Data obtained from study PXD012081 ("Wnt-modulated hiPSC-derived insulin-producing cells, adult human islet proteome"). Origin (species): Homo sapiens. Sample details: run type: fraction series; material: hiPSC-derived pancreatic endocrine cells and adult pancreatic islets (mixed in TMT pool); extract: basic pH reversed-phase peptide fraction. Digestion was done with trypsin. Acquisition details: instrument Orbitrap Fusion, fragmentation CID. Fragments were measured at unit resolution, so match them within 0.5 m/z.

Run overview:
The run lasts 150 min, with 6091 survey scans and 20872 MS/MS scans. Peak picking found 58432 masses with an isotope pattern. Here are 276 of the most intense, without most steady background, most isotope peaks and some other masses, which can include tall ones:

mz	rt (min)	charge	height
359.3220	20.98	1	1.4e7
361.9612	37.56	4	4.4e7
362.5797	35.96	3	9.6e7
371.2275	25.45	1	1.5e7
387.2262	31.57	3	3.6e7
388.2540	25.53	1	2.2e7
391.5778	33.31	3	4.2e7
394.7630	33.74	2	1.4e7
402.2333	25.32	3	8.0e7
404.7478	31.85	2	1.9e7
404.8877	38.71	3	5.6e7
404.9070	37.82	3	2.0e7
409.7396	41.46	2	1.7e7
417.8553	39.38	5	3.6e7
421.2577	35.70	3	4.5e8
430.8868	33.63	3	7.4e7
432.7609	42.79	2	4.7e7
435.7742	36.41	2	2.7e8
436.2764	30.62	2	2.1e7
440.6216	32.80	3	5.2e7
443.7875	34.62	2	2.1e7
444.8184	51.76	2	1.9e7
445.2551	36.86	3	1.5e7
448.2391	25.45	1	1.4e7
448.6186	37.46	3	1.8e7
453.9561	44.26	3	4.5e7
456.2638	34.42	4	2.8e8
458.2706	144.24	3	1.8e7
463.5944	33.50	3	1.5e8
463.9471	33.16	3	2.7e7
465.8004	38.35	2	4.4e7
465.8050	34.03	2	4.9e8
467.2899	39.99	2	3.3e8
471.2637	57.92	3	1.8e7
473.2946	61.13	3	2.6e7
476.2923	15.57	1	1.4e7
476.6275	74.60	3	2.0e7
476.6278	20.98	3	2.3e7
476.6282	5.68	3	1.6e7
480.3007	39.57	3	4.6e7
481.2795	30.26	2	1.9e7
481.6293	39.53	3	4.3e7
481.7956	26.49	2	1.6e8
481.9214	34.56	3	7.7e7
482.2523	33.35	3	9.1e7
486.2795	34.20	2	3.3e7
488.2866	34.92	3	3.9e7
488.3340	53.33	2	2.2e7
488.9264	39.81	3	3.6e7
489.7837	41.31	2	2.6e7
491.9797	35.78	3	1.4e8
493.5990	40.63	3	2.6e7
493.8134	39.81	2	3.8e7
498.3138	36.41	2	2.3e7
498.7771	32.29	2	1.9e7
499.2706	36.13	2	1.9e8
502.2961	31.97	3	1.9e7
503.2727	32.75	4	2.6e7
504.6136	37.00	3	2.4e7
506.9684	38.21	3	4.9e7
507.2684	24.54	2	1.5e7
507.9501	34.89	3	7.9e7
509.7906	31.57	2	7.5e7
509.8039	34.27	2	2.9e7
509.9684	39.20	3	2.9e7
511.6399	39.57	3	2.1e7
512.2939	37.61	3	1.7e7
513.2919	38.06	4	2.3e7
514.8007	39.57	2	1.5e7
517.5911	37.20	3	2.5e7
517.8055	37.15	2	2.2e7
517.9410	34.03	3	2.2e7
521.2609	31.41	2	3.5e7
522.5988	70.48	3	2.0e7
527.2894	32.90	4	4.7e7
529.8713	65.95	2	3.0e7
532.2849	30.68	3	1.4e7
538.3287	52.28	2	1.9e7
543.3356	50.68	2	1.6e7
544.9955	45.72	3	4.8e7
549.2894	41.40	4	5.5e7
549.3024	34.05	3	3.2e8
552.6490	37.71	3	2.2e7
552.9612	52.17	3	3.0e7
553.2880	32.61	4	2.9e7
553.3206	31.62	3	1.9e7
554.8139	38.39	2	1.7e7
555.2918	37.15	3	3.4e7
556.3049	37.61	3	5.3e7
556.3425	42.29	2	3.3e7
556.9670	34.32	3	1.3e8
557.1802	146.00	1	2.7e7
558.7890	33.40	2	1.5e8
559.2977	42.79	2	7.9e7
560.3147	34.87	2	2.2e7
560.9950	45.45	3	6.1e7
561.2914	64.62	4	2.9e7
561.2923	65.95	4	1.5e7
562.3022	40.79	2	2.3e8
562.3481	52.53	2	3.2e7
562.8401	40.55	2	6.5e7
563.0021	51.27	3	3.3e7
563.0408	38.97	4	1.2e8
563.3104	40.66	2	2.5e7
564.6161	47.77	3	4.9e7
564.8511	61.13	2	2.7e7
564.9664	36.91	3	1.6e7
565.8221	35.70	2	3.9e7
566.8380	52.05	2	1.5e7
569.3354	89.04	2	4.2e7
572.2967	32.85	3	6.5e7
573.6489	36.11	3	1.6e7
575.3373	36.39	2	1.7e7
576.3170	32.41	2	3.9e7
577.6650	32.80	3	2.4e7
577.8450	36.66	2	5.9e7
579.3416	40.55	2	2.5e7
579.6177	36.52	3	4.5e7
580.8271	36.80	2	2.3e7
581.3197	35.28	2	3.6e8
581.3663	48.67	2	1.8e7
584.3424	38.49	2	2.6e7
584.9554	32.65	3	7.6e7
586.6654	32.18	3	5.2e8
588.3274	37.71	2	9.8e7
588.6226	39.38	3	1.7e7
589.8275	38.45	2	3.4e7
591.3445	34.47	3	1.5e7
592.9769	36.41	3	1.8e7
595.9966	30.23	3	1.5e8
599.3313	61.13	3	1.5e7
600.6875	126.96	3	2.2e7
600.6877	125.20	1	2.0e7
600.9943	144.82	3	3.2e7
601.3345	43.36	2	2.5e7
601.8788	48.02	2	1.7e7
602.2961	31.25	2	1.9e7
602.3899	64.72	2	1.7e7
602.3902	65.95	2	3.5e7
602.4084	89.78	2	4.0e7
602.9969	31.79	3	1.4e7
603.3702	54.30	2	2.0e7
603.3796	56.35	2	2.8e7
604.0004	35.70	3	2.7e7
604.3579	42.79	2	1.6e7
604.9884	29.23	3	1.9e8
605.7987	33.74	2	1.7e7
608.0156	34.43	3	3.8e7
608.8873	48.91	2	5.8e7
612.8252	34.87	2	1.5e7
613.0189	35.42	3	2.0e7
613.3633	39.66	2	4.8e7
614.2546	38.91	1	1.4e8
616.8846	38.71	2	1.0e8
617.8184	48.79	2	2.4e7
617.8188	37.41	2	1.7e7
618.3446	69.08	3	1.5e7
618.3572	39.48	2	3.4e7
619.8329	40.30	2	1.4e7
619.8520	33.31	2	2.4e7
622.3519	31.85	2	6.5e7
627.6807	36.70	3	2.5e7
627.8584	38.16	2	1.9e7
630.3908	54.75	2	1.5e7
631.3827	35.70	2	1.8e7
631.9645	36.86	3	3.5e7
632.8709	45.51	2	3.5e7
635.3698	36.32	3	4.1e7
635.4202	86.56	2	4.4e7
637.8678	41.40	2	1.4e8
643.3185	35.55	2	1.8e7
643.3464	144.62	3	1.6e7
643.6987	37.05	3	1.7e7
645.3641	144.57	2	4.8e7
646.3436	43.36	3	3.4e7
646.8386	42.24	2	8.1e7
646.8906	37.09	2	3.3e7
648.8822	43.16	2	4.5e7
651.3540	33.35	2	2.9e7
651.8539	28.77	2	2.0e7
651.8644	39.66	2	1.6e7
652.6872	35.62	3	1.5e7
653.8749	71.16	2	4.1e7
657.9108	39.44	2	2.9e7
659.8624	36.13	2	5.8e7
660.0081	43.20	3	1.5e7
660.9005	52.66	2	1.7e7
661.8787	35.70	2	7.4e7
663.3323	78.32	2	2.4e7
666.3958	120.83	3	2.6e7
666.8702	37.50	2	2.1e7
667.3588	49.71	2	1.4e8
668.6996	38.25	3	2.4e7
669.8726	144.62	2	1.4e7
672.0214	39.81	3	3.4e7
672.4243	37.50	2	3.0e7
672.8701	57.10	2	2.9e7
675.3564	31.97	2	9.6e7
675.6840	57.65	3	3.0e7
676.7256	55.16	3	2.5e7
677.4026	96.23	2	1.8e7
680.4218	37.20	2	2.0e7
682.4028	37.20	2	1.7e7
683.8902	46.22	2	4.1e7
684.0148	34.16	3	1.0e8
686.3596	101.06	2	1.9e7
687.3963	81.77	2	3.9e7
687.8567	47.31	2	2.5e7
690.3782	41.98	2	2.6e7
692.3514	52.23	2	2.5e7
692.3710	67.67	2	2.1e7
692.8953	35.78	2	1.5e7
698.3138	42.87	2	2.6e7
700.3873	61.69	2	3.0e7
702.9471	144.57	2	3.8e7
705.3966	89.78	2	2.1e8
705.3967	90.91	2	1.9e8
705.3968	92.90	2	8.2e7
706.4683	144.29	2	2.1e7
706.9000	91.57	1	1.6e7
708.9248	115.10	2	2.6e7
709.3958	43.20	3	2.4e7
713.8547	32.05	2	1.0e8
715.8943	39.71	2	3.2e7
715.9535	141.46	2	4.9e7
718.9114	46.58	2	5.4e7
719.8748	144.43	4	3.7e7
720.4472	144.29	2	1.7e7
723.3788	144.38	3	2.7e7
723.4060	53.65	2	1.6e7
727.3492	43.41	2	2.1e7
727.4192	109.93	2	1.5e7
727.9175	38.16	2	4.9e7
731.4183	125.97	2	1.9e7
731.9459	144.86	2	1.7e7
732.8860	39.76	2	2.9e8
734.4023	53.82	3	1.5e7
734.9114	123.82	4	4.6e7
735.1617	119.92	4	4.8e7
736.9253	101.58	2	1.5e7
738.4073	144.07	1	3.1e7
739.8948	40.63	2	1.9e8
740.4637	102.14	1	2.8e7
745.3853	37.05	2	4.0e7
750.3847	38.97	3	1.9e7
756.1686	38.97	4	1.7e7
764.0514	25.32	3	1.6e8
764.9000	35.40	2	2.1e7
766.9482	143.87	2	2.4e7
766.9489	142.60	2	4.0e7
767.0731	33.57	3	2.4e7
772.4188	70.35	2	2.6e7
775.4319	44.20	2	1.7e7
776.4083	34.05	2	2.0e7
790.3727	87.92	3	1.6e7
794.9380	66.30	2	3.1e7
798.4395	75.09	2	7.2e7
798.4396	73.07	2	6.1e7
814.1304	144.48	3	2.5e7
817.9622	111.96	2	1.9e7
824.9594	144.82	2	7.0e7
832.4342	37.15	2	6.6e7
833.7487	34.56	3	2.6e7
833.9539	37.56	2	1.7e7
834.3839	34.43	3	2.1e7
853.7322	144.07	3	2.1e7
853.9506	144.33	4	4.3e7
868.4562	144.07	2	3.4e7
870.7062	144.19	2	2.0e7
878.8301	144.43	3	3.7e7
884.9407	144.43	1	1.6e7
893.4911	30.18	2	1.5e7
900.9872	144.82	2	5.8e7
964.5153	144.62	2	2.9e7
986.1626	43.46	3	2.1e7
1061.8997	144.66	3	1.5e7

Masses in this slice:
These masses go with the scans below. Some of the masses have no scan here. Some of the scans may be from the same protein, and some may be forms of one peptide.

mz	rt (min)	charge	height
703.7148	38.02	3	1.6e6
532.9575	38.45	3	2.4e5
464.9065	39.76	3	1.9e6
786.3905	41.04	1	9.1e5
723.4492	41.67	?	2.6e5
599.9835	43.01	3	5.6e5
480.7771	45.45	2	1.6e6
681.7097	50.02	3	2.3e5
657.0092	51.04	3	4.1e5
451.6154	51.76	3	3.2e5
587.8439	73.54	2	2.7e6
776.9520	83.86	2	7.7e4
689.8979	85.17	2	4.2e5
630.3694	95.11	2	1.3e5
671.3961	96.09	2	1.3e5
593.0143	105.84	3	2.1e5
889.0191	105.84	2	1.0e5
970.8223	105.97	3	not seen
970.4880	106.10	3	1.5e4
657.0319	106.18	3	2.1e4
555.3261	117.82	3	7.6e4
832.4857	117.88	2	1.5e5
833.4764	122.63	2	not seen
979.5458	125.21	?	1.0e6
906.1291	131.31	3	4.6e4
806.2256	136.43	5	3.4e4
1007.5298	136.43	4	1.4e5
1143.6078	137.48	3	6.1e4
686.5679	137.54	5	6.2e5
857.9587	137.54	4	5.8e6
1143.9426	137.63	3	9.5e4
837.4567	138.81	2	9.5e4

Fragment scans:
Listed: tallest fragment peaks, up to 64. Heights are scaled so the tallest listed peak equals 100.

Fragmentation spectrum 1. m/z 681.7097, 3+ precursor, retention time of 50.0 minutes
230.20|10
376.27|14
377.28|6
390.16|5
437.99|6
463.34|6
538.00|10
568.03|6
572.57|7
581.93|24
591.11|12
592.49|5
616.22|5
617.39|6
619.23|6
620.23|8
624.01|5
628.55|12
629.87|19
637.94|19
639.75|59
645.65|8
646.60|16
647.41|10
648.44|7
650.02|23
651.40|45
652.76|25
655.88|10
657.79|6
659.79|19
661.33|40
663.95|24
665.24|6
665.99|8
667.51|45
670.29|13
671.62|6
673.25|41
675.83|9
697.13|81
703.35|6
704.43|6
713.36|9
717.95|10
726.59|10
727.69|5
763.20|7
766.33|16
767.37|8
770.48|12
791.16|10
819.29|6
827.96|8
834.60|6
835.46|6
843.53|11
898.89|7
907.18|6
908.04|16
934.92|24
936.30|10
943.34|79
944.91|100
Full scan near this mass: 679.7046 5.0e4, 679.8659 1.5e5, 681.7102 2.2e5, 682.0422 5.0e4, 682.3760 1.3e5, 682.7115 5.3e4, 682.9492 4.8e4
Peaks accounted for: 376.27 is y1, 390.16 is b1, 581.93 is b6 2+, 619.23 is b3, 639.75 is b7 2+, 651.40 is y3, 675.83 is precursor-H2O 3+, 697.13 is b8 2+, 713.36 is y8 2+, 766.33 is y4, 767.37 is y4 isotope, 770.48 is b9 2+, 827.96 is y10 2+, 834.60 is b10 2+
Shortlist:
#1 (+229.16)-C(+57.02)QTVSK(+229.16)DDFQK(+229.16), 99%
From: Probable E3 ubiquitin-protein ligase HECTD4 (HECTD4, Q9Y4D8)

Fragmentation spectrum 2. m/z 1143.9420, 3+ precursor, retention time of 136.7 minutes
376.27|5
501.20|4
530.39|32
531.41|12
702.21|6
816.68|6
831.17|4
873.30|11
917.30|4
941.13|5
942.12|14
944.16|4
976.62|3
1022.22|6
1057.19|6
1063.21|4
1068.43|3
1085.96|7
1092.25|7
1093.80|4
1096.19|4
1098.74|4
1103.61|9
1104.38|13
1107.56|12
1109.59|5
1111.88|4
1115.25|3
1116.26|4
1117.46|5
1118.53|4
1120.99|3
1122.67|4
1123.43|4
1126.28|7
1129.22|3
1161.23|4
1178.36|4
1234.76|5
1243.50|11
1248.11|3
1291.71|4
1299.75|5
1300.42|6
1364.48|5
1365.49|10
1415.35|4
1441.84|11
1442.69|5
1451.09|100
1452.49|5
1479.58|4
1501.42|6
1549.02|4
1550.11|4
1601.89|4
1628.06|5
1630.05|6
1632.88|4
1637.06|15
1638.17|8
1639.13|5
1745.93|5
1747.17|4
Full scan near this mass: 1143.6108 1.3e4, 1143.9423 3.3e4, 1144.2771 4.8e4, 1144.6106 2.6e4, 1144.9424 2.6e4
Peaks accounted for: 376.27 is y1, 501.20 is b3, 530.39 is y3, 531.41 is y3 isotope, 702.21 is y5, 873.30 is b11 2+, 917.30 is b6, 942.12 is b12 2+, 1022.22 is b13 2+, 1243.50 is b17 2+, 1441.84 is b21-H2O 2+, 1451.09 is b21 2+, 1632.88 is b10, 1745.93 is b11
Shortlist:
#1 (+229.16)-SLATWEN(+0.98)ENK(+229.16)IHC(+57.02)TQTLLEGDGPK(+229.16), 60%
#2 (+229.16)-SLATWENEN(+0.98)K(+229.16)IHC(+57.02)TQTLLEGDGPK(+229.16), 35%
#3 (+229.16)-SLATWENENK(+229.16)IHC(+57.02)TQTLLEGDGPK(+229.16) selected as M+1, 5%
From: Cellular retinoic acid-binding protein 1 (CRABP1, P29762)

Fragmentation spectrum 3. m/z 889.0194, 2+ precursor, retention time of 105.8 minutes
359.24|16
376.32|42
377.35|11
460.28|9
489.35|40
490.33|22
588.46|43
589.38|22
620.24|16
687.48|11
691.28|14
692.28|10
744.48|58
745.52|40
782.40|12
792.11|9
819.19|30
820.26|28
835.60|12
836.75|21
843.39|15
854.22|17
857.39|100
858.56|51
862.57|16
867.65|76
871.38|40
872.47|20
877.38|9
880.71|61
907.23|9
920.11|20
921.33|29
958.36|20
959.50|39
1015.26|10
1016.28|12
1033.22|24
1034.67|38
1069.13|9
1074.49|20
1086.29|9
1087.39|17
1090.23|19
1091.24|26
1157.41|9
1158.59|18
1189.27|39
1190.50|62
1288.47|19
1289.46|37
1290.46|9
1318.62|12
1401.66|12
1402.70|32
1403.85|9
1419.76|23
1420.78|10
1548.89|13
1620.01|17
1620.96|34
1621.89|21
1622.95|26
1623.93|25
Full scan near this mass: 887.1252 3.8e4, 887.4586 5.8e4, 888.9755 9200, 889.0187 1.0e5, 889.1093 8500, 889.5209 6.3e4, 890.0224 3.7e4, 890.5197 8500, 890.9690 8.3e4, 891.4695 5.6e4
Peaks accounted for: 359.24 is b1 or y1-NH3, 376.32 is y1, 377.35 is y1 isotope, 460.28 is b2, 489.35 is y2, 588.46 is y3, 589.38 is y3 isotope, 620.24 is b3, 687.48 is y4, 691.28 is b4, 744.48 is y5, 819.19 is b5, 857.39 is y6, 858.56 is y6 isotope, 880.71 is precursor-NH3 2+, 958.36 is y7, 1015.26 is b7-H2O, 1016.28 is b7-NH3, 1033.22 is b7, 1157.41 is y9, 1189.27 is b9, 1288.47 is b10, 1401.66 is b11
Shortlist:
#1 (+229.16)-ETC(+57.02)AQTLGVVLK(+229.16), 99%
From: TATA-binding protein-associated factor 172 (BTAF1, O14981)

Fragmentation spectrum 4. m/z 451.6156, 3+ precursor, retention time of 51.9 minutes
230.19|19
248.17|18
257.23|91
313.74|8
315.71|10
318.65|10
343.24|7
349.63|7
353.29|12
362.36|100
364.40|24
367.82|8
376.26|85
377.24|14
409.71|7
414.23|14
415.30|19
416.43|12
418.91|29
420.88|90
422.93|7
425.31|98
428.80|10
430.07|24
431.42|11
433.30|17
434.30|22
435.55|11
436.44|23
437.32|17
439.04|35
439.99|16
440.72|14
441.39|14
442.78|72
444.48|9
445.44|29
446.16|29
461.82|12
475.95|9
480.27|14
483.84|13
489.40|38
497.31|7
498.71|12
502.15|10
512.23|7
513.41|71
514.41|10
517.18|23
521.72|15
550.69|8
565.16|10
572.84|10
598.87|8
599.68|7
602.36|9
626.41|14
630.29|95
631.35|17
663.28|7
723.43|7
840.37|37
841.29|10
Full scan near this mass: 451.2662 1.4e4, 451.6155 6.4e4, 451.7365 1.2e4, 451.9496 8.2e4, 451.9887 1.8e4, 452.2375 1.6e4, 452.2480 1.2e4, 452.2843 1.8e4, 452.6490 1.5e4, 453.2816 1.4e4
Peaks accounted for: 257.23 is y2 2+, 313.74 is y3 2+, 315.71 is b4 2+, 362.36 is y4 2+, 364.40 is b5 2+, 376.26 is y1, 377.24 is y1 isotope, 409.71 is y5-H2O 2+, 418.91 is y5 2+, 420.88 is b6 2+, 446.16 is b2, 489.40 is b7 2+, 513.41 is y2, 514.41 is y2 isotope, 517.18 is b3, 626.41 is y3, 630.29 is b4, 631.35 is b4 isotope, 723.43 is y4, 840.37 is b6, 841.29 is b6 isotope
Shortlist:
#1 (+229.16)-SEALPLHK(+229.16), 99%
From: Probable E3 ubiquitin-protein ligase HECTD4 (HECTD4, Q9Y4D8)

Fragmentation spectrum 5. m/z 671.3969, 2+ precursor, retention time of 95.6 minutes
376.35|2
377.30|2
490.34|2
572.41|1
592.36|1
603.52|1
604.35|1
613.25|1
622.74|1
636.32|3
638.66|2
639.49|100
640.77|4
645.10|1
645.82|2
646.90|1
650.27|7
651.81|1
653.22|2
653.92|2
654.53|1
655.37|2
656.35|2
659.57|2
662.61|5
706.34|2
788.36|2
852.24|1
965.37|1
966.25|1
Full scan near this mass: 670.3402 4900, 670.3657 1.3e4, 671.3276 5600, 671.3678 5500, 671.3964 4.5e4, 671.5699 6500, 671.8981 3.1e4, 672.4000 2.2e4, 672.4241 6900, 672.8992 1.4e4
Peaks accounted for: 376.35 is y1, 490.34 is b2, 636.32 is y3, 662.61 is precursor-H2O 2+
Shortlist:
#1 (+229.16)-FLSEM(+15.99)LK(+229.16), 90%
From: Desmoplakin (DSP, P15924)

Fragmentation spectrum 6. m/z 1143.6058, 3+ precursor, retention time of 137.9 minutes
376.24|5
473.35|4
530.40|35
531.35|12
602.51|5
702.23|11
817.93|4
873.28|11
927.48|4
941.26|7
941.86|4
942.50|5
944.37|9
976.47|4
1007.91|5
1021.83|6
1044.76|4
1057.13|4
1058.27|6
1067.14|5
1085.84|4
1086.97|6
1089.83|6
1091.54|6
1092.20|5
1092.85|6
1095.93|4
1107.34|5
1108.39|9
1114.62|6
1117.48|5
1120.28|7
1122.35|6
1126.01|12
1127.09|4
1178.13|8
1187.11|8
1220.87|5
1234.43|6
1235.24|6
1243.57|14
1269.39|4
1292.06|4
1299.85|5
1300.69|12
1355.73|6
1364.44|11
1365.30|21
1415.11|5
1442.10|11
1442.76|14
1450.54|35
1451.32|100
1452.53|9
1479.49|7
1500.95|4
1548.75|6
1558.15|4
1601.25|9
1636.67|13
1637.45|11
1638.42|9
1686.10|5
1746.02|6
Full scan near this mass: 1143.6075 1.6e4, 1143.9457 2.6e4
Peaks accounted for: 376.24 is y1, 530.40 is y3, 531.35 is y3 isotope, 702.23 is y5, 873.28 is b11 2+, 927.48 is y7-NH3, 944.37 is y7, 1126.01 is y16-H2O 2+, 1243.57 is b17 2+, 1299.85 is b18 2+, 1364.44 is b19 2+, 1450.54 is b21 2+
Shortlist:
#1 (+229.16)-SLATWENENK(+229.16)IHC(+57.02)TQTLLEGDGPK(+229.16), 90%
From: Cellular retinoic acid-binding protein 1 (CRABP1, P29762)

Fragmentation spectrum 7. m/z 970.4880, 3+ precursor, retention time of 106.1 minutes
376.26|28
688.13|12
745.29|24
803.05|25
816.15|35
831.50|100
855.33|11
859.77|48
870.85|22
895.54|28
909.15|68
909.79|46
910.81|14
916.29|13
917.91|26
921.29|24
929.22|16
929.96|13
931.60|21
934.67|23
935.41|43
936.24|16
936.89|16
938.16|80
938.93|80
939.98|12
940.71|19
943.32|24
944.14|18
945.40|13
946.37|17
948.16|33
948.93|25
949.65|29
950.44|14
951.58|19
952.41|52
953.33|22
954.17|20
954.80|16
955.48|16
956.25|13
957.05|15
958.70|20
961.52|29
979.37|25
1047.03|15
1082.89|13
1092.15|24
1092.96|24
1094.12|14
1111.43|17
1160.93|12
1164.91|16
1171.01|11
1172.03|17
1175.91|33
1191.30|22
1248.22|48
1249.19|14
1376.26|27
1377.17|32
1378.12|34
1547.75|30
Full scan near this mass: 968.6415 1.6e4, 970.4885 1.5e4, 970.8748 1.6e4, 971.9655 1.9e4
Peaks accounted for: 376.26 is y3, 688.13 is y6, 745.29 is y7, 816.15 is y8, 831.50 is y13 2+, 855.33 is b5, 859.77 is b10 2+, 909.15 is b11 2+, 952.41 is b6-H2O, 957.05 is b12-H2O 2+, 961.52 is y15-H2O 2+ or y9-H2O, 979.37 is y9, 1082.89 is b14 2+, 1111.43 is b15 2+, 1248.22 is b8, 1249.19 is b8 isotope
Shortlist:
#1 (+229.16)-C(+57.02)SSQYDYDK(+229.16)LVIYAGPNTNSR, 99%
From: Probable E3 ubiquitin-protein ligase HECTD4 (HECTD4, Q9Y4D8)

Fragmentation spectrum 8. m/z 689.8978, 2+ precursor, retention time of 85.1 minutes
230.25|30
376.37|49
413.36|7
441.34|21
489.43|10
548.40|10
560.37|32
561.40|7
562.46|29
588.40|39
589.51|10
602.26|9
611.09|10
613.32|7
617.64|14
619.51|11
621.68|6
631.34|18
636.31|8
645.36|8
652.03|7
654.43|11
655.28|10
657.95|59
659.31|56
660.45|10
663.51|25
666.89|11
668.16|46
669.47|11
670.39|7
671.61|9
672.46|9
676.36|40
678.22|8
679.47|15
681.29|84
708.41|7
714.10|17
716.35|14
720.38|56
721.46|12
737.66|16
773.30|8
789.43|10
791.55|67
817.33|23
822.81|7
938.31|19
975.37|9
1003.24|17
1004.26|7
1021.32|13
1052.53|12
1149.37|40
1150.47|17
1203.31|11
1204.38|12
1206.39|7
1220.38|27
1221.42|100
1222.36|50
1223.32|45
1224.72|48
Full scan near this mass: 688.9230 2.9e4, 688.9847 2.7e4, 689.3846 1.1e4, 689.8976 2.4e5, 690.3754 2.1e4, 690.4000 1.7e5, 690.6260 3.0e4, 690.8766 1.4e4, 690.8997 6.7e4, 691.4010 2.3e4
Peaks accounted for: 376.37 is y1, 413.36 is a2, 441.34 is b2, 560.37 is a3, 562.46 is y2, 588.40 is b3, 589.51 is b3 isotope, 645.36 is y3-H2O, 659.31 is b4, 660.45 is b4 isotope, 663.51 is y3, 681.29 is precursor-H2O 2+, 716.35 is b5, 720.38 is y4, 721.46 is y4 isotope, 791.55 is y5, 817.33 is b6, 1052.53 is y7
Shortlist:
#1 (+229.16)-PNFAGTWK(+229.16), 99%
From: Cellular retinoic acid-binding protein 1 (CRABP1, P29762)

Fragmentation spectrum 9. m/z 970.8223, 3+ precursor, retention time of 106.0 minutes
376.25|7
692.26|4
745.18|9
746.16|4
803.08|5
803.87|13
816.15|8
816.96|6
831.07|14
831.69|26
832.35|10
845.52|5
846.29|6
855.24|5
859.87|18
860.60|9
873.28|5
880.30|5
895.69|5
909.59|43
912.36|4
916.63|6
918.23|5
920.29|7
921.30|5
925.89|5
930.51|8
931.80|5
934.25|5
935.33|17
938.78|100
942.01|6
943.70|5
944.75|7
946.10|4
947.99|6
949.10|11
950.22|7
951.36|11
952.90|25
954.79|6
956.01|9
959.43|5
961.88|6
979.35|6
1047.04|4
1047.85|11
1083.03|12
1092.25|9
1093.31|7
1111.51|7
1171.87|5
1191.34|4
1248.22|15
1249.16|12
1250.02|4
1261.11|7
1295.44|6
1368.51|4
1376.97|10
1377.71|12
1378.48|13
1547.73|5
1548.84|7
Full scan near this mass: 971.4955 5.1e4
Peaks accounted for: 692.26 is b4, 745.18 is y7, 746.16 is y7 isotope, 803.87 is b9 2+, 816.15 is y8, 831.69 is y13 2+, 855.24 is b5, 859.87 is b10 2+, 909.59 is b11 2+, 979.35 is y9, 1047.85 is b13 2+, 1083.03 is b14 2+, 1092.25 is y10, 1093.31 is y10 isotope, 1111.51 is b15 2+, 1191.34 is y11, 1248.22 is b8, 1249.16 is b8 isotope
Shortlist:
#1 (+229.16)-C(+57.02)SSQYDYDK(+229.16)LVIYAGPNTNSR selected as M+1, 99%
From: Probable E3 ubiquitin-protein ligase HECTD4 (HECTD4, Q9Y4D8)

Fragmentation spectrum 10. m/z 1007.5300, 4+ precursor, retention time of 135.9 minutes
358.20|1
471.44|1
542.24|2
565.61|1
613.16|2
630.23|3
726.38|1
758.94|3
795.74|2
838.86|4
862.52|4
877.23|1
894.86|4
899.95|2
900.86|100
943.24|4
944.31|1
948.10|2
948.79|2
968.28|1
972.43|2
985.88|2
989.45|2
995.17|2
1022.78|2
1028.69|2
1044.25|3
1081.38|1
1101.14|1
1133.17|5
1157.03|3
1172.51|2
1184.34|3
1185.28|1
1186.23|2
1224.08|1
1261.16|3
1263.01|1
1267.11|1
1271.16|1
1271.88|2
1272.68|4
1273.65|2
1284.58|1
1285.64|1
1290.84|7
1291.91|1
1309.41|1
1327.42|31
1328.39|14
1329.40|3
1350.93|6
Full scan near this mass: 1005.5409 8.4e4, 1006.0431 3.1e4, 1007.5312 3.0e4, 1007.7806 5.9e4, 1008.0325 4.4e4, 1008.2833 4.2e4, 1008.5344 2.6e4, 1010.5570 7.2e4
Peaks accounted for: 630.23 is y6, 838.86 is b16 3+, 900.86 is b18 3+, 943.24 is y9, 944.31 is y9 isotope, 1044.25 is y10, 1327.42 is y13, 1328.39 is y13 isotope, 1350.93 is b18 2+
Shortlist:
#1 (+229.16)-QLAALTLEDEEEVK(+229.16)K(+229.16)EADPGETPSEAPSEAR, 99%
From: 1-phosphatidylinositol 4,5-bisphosphate phosphodiesterase beta-1 (PLCB1, Q9NQ66)

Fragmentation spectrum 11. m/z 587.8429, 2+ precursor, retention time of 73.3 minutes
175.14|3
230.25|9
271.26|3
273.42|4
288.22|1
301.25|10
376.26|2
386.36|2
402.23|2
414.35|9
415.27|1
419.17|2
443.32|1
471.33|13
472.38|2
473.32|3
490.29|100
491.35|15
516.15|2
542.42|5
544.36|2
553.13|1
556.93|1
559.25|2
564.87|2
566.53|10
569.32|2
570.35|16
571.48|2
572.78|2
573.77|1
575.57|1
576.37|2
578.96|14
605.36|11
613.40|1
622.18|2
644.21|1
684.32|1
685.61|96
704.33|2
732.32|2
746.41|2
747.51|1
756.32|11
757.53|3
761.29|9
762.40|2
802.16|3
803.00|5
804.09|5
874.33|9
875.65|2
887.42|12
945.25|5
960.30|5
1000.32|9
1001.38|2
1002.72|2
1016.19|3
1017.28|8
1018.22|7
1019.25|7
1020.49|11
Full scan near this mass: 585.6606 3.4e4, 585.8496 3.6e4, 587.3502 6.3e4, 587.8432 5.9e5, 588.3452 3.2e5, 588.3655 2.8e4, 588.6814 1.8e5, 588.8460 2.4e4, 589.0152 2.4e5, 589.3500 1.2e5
Peaks accounted for: 175.14 is y1, 271.26 is y2-NH3, 301.25 is b1, 386.36 is a2, 402.23 is y3-NH3, 414.35 is b2, 415.27 is b2 isotope, 419.17 is y3, 471.33 is b3, 472.38 is b3 isotope, 473.32 is y4-NH3, 490.29 is y4, 491.35 is y4 isotope, 542.42 is a4, 570.35 is b4, 571.48 is b4 isotope, 578.96 is precursor-H2O 2+, 605.36 is y5, 685.61 is b5, 704.33 is y6, 756.32 is b6, 761.29 is y7, 762.40 is y7 isotope, 874.33 is y8, 887.42 is b7, 1000.32 is b8, 1001.38 is b8 isotope
Shortlist:
#1 (+229.16)-ALGVN(+0.98)AMLR, 99%
From: Cellular retinoic acid-binding protein 1 (CRABP1, P29762)

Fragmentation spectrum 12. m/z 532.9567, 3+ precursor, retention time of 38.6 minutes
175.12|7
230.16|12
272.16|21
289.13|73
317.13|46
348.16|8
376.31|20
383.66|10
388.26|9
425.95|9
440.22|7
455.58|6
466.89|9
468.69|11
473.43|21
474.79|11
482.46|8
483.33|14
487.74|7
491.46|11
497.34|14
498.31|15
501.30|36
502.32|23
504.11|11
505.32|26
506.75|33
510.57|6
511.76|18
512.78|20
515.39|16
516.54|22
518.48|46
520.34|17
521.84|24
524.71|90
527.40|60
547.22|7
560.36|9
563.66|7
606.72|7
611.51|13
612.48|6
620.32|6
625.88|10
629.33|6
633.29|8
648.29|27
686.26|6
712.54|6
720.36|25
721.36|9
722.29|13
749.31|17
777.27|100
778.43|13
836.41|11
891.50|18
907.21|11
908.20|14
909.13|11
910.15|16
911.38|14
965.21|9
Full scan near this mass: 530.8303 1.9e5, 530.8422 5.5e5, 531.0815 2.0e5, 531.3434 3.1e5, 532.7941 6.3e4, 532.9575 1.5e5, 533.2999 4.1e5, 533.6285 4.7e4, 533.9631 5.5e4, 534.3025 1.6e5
Peaks accounted for: 317.13 is b3 2+ or y3 2+, 376.31 is y1, 425.95 is b5 2+, 505.32 is y2, 527.40 is precursor-H2O 3+, 547.22 is b7 2+, 606.72 is y8 2+, 611.51 is b8 2+, 633.29 is y3, 686.26 is b4-NH3
Shortlist:
#1 (+229.16)-RMDAFNQEK(+229.16), 98%
From: Bridging integrator 3 (BIN3, Q9NQY0)

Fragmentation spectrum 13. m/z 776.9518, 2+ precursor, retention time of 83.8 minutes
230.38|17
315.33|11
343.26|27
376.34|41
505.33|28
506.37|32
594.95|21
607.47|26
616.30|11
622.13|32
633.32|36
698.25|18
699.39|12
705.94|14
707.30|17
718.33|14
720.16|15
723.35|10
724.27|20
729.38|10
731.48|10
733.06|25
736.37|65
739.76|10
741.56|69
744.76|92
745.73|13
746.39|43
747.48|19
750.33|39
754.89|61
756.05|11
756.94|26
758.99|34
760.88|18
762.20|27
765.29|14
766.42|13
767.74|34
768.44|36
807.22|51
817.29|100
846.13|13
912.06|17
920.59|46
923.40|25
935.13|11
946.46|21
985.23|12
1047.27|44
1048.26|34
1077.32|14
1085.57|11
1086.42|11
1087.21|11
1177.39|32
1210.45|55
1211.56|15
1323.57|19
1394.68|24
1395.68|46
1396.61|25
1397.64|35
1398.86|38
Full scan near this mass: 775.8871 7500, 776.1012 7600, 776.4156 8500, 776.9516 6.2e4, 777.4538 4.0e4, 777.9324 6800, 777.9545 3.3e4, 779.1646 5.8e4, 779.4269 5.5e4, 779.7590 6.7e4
Peaks accounted for: 315.33 is a1, 343.26 is b1, 376.34 is y1, 505.33 is y2, 506.37 is b2, 607.47 is b3, 616.30 is y3-NH3, 633.32 is y3, 718.33 is b4-H2O, 729.38 is y4-NH3, 736.37 is b4, 746.39 is y4, 747.48 is y4 isotope, 767.74 is precursor-H2O 2+, 807.22 is b5, 817.29 is y5, 920.59 is b6, 946.46 is y6, 1047.27 is y7, 1048.26 is y7 isotope, 1177.39 is b8, 1210.45 is y8, 1211.56 is y8 isotope
Shortlist:
#1 (+229.16)-LYTEALQEK(+229.16), 99%
From: Dual oxidase 2 (DUOX2, Q9NRD8)

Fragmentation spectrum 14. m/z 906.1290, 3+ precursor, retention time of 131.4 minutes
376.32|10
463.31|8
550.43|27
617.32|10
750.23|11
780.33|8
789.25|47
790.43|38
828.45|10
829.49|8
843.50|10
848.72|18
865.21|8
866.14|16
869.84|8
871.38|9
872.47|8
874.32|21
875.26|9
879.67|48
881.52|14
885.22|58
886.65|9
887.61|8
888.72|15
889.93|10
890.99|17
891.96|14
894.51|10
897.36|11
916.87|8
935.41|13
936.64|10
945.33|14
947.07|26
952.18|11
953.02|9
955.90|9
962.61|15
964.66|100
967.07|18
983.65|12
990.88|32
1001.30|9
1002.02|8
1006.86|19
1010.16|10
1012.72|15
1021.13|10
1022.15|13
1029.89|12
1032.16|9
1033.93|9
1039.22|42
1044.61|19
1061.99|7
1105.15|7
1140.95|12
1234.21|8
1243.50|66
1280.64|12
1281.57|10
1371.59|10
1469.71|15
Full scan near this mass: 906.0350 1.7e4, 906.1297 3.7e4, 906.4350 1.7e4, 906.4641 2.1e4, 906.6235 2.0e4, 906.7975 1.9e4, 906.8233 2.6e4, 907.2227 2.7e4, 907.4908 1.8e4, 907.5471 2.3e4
Peaks accounted for: 789.25 is b5, 890.99 is y14 2+, 964.66 is y15 2+, 1021.13 is b14 2+, 1022.15 is y16 2+, 1234.21 is b18-H2O 2+, 1243.50 is b18 2+
Shortlist:
#1 (+229.16)-TTEIN(+0.98)FK(+229.16)VGEGFEEETVDGR, 30%
From: Cellular retinoic acid-binding protein 1 (CRABP1, P29762), if the peptide is right

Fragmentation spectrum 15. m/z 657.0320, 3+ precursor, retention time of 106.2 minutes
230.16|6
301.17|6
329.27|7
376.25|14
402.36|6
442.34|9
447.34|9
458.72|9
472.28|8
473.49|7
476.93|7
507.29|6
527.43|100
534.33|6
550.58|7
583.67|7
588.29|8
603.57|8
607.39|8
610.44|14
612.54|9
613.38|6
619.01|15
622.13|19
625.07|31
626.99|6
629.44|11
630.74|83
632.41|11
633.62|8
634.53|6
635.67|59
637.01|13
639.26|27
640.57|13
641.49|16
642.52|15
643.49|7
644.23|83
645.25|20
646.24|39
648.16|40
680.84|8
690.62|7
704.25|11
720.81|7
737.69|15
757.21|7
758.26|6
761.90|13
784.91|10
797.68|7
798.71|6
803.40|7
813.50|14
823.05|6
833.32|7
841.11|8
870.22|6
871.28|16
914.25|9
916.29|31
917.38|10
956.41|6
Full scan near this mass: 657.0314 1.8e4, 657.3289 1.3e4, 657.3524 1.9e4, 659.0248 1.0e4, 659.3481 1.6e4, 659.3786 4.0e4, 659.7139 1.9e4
Peaks accounted for: 376.25 is y1, 507.29 is b7 2+, 527.43 is y8 2+, 648.16 is y10 2+ or b10 2+, 803.40 is b5, 813.50 is y13 2+, 916.29 is b6, 917.38 is b6 isotope, 956.41 is y7
Shortlist:
#1 (+229.16)-NSPFQIPPPSPDSK(+229.16), 90%
From: Liprin-beta-1 (PPFIBP1, Q86W92)

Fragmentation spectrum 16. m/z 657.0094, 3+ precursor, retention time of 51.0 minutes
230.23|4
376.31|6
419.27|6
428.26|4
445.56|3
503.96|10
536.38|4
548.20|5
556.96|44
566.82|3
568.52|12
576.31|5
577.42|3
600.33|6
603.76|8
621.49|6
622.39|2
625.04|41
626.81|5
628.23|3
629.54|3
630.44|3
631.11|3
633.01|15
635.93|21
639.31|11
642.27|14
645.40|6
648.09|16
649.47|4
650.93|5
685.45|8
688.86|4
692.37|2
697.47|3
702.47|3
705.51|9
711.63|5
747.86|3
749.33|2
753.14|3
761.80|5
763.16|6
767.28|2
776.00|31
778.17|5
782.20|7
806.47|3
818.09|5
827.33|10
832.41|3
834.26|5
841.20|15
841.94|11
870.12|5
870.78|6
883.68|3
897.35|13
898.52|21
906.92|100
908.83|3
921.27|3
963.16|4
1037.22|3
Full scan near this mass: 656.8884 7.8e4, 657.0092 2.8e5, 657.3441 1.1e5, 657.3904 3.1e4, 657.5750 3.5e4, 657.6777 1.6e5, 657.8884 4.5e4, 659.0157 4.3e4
Peaks accounted for: 419.27 is y3, 428.26 is b2-NH3, 503.96 is y6 2+, 568.52 is y7 2+, 576.31 is b3, 633.01 is y8 2+, 649.47 is y5, 697.47 is y9 2+, 705.51 is b4, 776.00 is b9 2+, 827.33 is y11 2+, 834.26 is b5, 841.20 is b10 2+
Shortlist:
#1 (+229.16)-SQMEEEK(+229.16)TEMIR, 99%
From: 1-phosphatidylinositol 4,5-bisphosphate phosphodiesterase beta-1 (PLCB1, Q9NQ66)

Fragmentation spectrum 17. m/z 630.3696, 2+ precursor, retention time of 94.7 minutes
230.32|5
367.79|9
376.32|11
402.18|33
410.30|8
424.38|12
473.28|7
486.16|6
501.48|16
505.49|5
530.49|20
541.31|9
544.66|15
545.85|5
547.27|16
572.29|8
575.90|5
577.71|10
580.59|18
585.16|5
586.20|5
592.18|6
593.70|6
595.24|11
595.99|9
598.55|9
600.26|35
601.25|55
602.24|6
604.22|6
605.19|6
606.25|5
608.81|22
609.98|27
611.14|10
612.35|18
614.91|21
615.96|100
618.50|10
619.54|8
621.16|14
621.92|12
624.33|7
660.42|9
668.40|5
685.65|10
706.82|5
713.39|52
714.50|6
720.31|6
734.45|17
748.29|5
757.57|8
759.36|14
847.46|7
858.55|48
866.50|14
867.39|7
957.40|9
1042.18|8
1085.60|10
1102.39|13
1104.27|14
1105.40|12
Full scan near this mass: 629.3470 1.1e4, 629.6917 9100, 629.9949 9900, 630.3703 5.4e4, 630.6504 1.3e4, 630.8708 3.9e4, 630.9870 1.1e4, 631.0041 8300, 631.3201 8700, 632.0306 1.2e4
Peaks accounted for: 402.18 is b2, 473.28 is a3, 501.48 is b3, 547.27 is y4, 572.29 is a4, 600.26 is b4, 621.16 is precursor-H2O 2+, 660.42 is y5, 713.39 is b5, 714.50 is b5 isotope, 759.36 is y6, 858.55 is y7, 957.40 is b7, 1085.60 is b8
Shortlist:
#1 (+229.16)-GDVVLPFQR, 99%
From: Dual oxidase 2 (DUOX2, Q9NRD8) (or a close relative)

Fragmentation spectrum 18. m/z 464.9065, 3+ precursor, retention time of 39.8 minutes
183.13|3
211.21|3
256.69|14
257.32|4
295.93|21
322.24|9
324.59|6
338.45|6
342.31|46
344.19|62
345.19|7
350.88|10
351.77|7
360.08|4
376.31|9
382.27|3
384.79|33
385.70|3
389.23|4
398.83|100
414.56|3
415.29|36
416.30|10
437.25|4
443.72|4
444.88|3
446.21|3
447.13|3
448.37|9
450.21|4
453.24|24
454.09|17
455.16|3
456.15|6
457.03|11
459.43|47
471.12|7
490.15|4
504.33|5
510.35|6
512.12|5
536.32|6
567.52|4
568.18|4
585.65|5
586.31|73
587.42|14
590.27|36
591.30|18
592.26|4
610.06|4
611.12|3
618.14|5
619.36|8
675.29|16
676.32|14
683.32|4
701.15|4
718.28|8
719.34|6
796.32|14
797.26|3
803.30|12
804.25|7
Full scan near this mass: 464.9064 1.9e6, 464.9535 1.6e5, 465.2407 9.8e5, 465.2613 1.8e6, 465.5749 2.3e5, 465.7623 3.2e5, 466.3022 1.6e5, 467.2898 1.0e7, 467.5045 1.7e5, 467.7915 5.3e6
Peaks accounted for: 256.69 is b3 2+, 295.93 is y4 2+, 322.24 is y2, 344.19 is b1, 350.88 is y8 3+ or y5-H2O 2+, 415.29 is b2, 416.30 is b2 isotope, 453.24 is y3, 536.32 is b7 2+, 590.27 is y4, 591.30 is y4 isotope, 675.29 is b4, 718.28 is y5, 803.30 is b5, 804.25 is b5 isotope
Shortlist:
#1 (+229.16)-NAPYQHMFR, 99%
From: Inositol 1,4,5-trisphosphate-gated calcium channel ITPR3 (ITPR3, Q14573)

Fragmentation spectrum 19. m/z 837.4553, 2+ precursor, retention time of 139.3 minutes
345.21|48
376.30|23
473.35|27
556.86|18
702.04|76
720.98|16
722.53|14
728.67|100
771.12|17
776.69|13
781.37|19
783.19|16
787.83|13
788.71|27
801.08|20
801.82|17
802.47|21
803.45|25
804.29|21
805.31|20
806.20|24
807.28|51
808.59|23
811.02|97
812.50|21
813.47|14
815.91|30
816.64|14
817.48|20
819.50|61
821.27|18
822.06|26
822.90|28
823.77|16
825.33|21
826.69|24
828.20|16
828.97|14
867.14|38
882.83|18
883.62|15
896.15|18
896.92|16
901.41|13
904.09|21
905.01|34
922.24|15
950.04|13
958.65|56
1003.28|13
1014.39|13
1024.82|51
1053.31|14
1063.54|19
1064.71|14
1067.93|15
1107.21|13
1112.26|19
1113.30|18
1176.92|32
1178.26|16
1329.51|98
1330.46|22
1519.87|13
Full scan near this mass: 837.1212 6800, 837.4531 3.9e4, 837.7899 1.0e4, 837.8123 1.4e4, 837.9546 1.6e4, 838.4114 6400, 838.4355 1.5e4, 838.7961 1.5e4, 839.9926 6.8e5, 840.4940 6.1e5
Peaks accounted for: 345.21 is b1, 376.30 is y1, 807.28 is y5, 828.20 is precursor-H2O 2+, 867.14 is b5, 922.24 is y6, 1014.39 is b6, 1053.31 is y7, 1329.51 is y9, 1330.46 is y9 isotope
Shortlist:
#1 (+229.16)-N(+0.98)YIMDFQVGK(+229.16), 95%
From: Retinol-binding protein 1 (RBP1, P09455)

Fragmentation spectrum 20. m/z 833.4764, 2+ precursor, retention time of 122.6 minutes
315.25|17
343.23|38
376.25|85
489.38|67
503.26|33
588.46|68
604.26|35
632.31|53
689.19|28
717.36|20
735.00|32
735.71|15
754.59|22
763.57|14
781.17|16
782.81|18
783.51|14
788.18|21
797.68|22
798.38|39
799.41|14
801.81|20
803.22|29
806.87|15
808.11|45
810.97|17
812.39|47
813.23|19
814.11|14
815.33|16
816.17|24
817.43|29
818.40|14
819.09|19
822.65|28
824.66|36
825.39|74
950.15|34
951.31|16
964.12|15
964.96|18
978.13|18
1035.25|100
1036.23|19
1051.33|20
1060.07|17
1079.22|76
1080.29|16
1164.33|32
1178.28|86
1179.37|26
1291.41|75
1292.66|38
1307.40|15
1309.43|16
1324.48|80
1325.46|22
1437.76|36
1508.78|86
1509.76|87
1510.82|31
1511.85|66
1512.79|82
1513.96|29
Peaks accounted for: none made
Shortlist: no reliable match

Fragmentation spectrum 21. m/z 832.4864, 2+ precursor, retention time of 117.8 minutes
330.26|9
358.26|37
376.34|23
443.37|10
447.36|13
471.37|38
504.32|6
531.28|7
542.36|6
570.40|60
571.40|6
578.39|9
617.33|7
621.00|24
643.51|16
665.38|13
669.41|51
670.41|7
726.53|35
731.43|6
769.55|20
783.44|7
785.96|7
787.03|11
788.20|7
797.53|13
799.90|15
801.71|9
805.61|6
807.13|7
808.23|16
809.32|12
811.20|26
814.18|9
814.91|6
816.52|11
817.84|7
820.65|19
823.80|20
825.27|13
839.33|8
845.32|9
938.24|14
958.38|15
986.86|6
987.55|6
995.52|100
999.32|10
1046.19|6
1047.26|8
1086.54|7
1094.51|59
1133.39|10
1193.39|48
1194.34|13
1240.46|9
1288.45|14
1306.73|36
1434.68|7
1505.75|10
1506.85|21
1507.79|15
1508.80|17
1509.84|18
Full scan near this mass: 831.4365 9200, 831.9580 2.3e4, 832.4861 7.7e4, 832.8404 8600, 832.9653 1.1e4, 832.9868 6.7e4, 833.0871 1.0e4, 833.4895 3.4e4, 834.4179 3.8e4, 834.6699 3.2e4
Peaks accounted for: 330.26 is a1, 358.26 is b1, 376.34 is y1, 443.37 is a2, 447.36 is y2, 471.37 is b2, 542.36 is a3, 570.40 is b3, 571.40 is b3 isotope, 578.39 is y3, 665.38 is y4, 669.41 is b4, 670.41 is b4 isotope, 726.53 is b5, 823.80 is precursor-H2O 2+, 825.27 is y5, 839.33 is b6, 938.24 is y6, 995.52 is y7, 1086.54 is b8, 1094.51 is y8, 1193.39 is y9, 1194.34 is y9 isotope, 1306.73 is y10
Shortlist:
#1 (+229.16)-QIVVGIC(+57.02)SMAK(+229.16), 99%
From: Inositol hexakisphosphate and diphosphoinositol-pentakisphosphate kinase 2 (PPIP5K2, O43314)

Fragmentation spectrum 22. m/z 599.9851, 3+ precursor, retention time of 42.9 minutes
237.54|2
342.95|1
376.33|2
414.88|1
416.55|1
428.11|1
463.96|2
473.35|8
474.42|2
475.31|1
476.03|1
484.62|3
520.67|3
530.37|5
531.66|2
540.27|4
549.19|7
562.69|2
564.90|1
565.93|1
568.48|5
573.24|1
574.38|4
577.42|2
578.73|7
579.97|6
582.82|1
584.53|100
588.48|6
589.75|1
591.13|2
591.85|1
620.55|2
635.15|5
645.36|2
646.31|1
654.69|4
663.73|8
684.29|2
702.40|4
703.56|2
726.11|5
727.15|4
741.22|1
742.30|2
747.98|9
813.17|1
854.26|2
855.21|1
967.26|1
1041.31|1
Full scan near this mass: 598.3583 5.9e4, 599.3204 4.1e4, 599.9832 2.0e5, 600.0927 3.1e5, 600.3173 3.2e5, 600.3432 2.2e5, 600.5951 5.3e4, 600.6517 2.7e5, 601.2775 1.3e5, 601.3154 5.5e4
Peaks accounted for: 473.35 is y2, 474.42 is y2 isotope, 530.37 is y3, 568.48 is b10-H2O 2+, 702.40 is y5, 703.56 is y5 isotope, 854.26 is b7, 855.21 is b7 isotope
Shortlist:
#1 IHC(+57.02)TQTLLEGDGPK(+229.16), 99%
From: Cellular retinoic acid-binding protein 1 (CRABP1, P29762)

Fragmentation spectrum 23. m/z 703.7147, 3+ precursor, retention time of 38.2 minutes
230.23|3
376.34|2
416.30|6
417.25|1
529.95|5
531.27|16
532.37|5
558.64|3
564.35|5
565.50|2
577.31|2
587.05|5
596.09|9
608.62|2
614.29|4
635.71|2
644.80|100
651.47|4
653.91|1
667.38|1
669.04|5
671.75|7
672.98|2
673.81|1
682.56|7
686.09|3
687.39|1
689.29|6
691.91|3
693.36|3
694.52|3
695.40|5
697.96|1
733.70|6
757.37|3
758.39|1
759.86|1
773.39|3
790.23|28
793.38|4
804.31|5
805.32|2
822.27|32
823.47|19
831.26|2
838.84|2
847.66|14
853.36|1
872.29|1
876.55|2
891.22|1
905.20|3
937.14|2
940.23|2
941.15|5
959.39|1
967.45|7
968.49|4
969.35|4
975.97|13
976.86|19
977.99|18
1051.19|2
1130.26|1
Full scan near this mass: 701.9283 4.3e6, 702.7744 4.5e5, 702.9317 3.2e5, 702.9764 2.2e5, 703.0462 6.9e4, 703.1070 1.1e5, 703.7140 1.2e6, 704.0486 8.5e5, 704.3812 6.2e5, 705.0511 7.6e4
Peaks accounted for: 376.34 is y1, 416.30 is b2, 417.25 is b2 isotope, 529.95 is b6 2+, 531.27 is b3, 532.37 is b3 isotope, 564.35 is y3, 565.50 is y3 isotope, 587.05 is b8 2+, 644.80 is b9 2+, 693.36 is y4, 733.70 is y10 2+, 773.39 is b11 2+, 790.23 is y11 2+, 822.27 is y5, 823.47 is y5 isotope, 847.66 is y12 2+, 905.20 is y13 2+
Shortlist:
#1 (+229.16)-ADDLGK(+229.16)GGN(+0.98)EESTK(+229.16), 95%
From: Superoxide dismutase [Cu-Zn] (SOD1, P00441)

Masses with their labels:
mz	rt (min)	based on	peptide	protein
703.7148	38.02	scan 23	(+229.16)-ADDLGK(+229.16)GGN(+0.98)EESTK(+229.16)	SOD1
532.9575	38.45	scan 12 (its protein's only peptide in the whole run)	(+229.16)-RMDAFNQEK(+229.16)	BIN3 (rests on one peptide)
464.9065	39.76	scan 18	(+229.16)-NAPYQHMFR	ITPR3
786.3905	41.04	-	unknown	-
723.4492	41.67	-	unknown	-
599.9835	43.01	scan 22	IHC(+57.02)TQTLLEGDGPK(+229.16)	CRABP1
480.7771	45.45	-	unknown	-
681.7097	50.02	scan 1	(+229.16)-C(+57.02)QTVSK(+229.16)DDFQK(+229.16)	HECTD4
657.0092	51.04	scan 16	(+229.16)-SQMEEEK(+229.16)TEMIR	PLCB1
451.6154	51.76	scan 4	(+229.16)-SEALPLHK(+229.16)	HECTD4
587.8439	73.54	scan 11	(+229.16)-ALGVN(+0.98)AMLR	CRABP1
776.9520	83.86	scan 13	(+229.16)-LYTEALQEK(+229.16)	DUOX2
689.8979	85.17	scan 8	(+229.16)-PNFAGTWK(+229.16)	CRABP1
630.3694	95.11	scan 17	(+229.16)-GDVVLPFQR	DUOX2 (or a close relative)
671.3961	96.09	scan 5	(+229.16)-FLSEM(+15.99)LK(+229.16)	DSP
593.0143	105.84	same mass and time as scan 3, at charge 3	(+229.16)-ETC(+57.02)AQTLGVVLK(+229.16)	BTAF1
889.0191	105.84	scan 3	(+229.16)-ETC(+57.02)AQTLGVVLK(+229.16)	BTAF1
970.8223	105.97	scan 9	(+229.16)-C(+57.02)SSQYDYDK(+229.16)LVIYAGPNTNSR selected as M+1	HECTD4
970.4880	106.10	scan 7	(+229.16)-C(+57.02)SSQYDYDK(+229.16)LVIYAGPNTNSR	HECTD4
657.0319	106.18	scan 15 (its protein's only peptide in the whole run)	(+229.16)-NSPFQIPPPSPDSK(+229.16)	PPFIBP1 (rests on one peptide)
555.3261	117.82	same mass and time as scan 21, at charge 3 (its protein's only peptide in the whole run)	(+229.16)-QIVVGIC(+57.02)SMAK(+229.16)	PPIP5K2 (rests on one peptide)
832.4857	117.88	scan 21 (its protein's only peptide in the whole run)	(+229.16)-QIVVGIC(+57.02)SMAK(+229.16)	PPIP5K2 (rests on one peptide)
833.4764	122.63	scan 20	unknown	-
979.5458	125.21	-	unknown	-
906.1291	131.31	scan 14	(+229.16)-TTEIN(+0.98)FK(+229.16)VGEGFEEETVDGR (only a guess)	CRABP1, if the peptide is right
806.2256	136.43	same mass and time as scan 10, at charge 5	(+229.16)-QLAALTLEDEEEVK(+229.16)K(+229.16)EADPGETPSEAPSEAR	PLCB1
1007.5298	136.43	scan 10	(+229.16)-QLAALTLEDEEEVK(+229.16)K(+229.16)EADPGETPSEAPSEAR	PLCB1
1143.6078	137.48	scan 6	(+229.16)-SLATWENENK(+229.16)IHC(+57.02)TQTLLEGDGPK(+229.16)	CRABP1
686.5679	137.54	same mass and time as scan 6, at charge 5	(+229.16)-SLATWENENK(+229.16)IHC(+57.02)TQTLLEGDGPK(+229.16)	CRABP1
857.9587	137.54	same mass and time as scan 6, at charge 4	(+229.16)-SLATWENENK(+229.16)IHC(+57.02)TQTLLEGDGPK(+229.16)	CRABP1
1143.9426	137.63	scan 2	(+229.16)-SLATWEN(+0.98)ENK(+229.16)IHC(+57.02)TQTLLEGDGPK(+229.16) (modification uncertain)	CRABP1
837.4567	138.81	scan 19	(+229.16)-N(+0.98)YIMDFQVGK(+229.16)	RBP1

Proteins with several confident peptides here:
- Scans 1, 4, 7 and 9: 3 peptides of Probable E3 ubiquitin-protein ligase HECTD4 (HECTD4, Q9Y4D8). These scans cover residues 425-435, 669-689 and 1805-1812 of its 3996 residues.
- Scans 2, 6, 8, 11 and 22: 4 peptides of Cellular retinoic acid-binding protein 1 (CRABP1, P29762). These scans cover residues 2-9, 22-30 and 84-107 of its 137 residues. Scan 14 may belong here too.
- Scans 10 and 16: 2 peptides of 1-phosphatidylinositol 4,5-bisphosphate phosphodiesterase beta-1 (PLCB1, Q9NQ66). These scans cover residues 826-856 and 1089-1100 of its 1216 residues.
- Scans 13 and 17: 2 peptides of Dual oxidase 2 (DUOX2, Q9NRD8). These scans cover residues 146-154 and 1010-1018 of its 1548 residues. 1 of the peptides could also come from a close relative.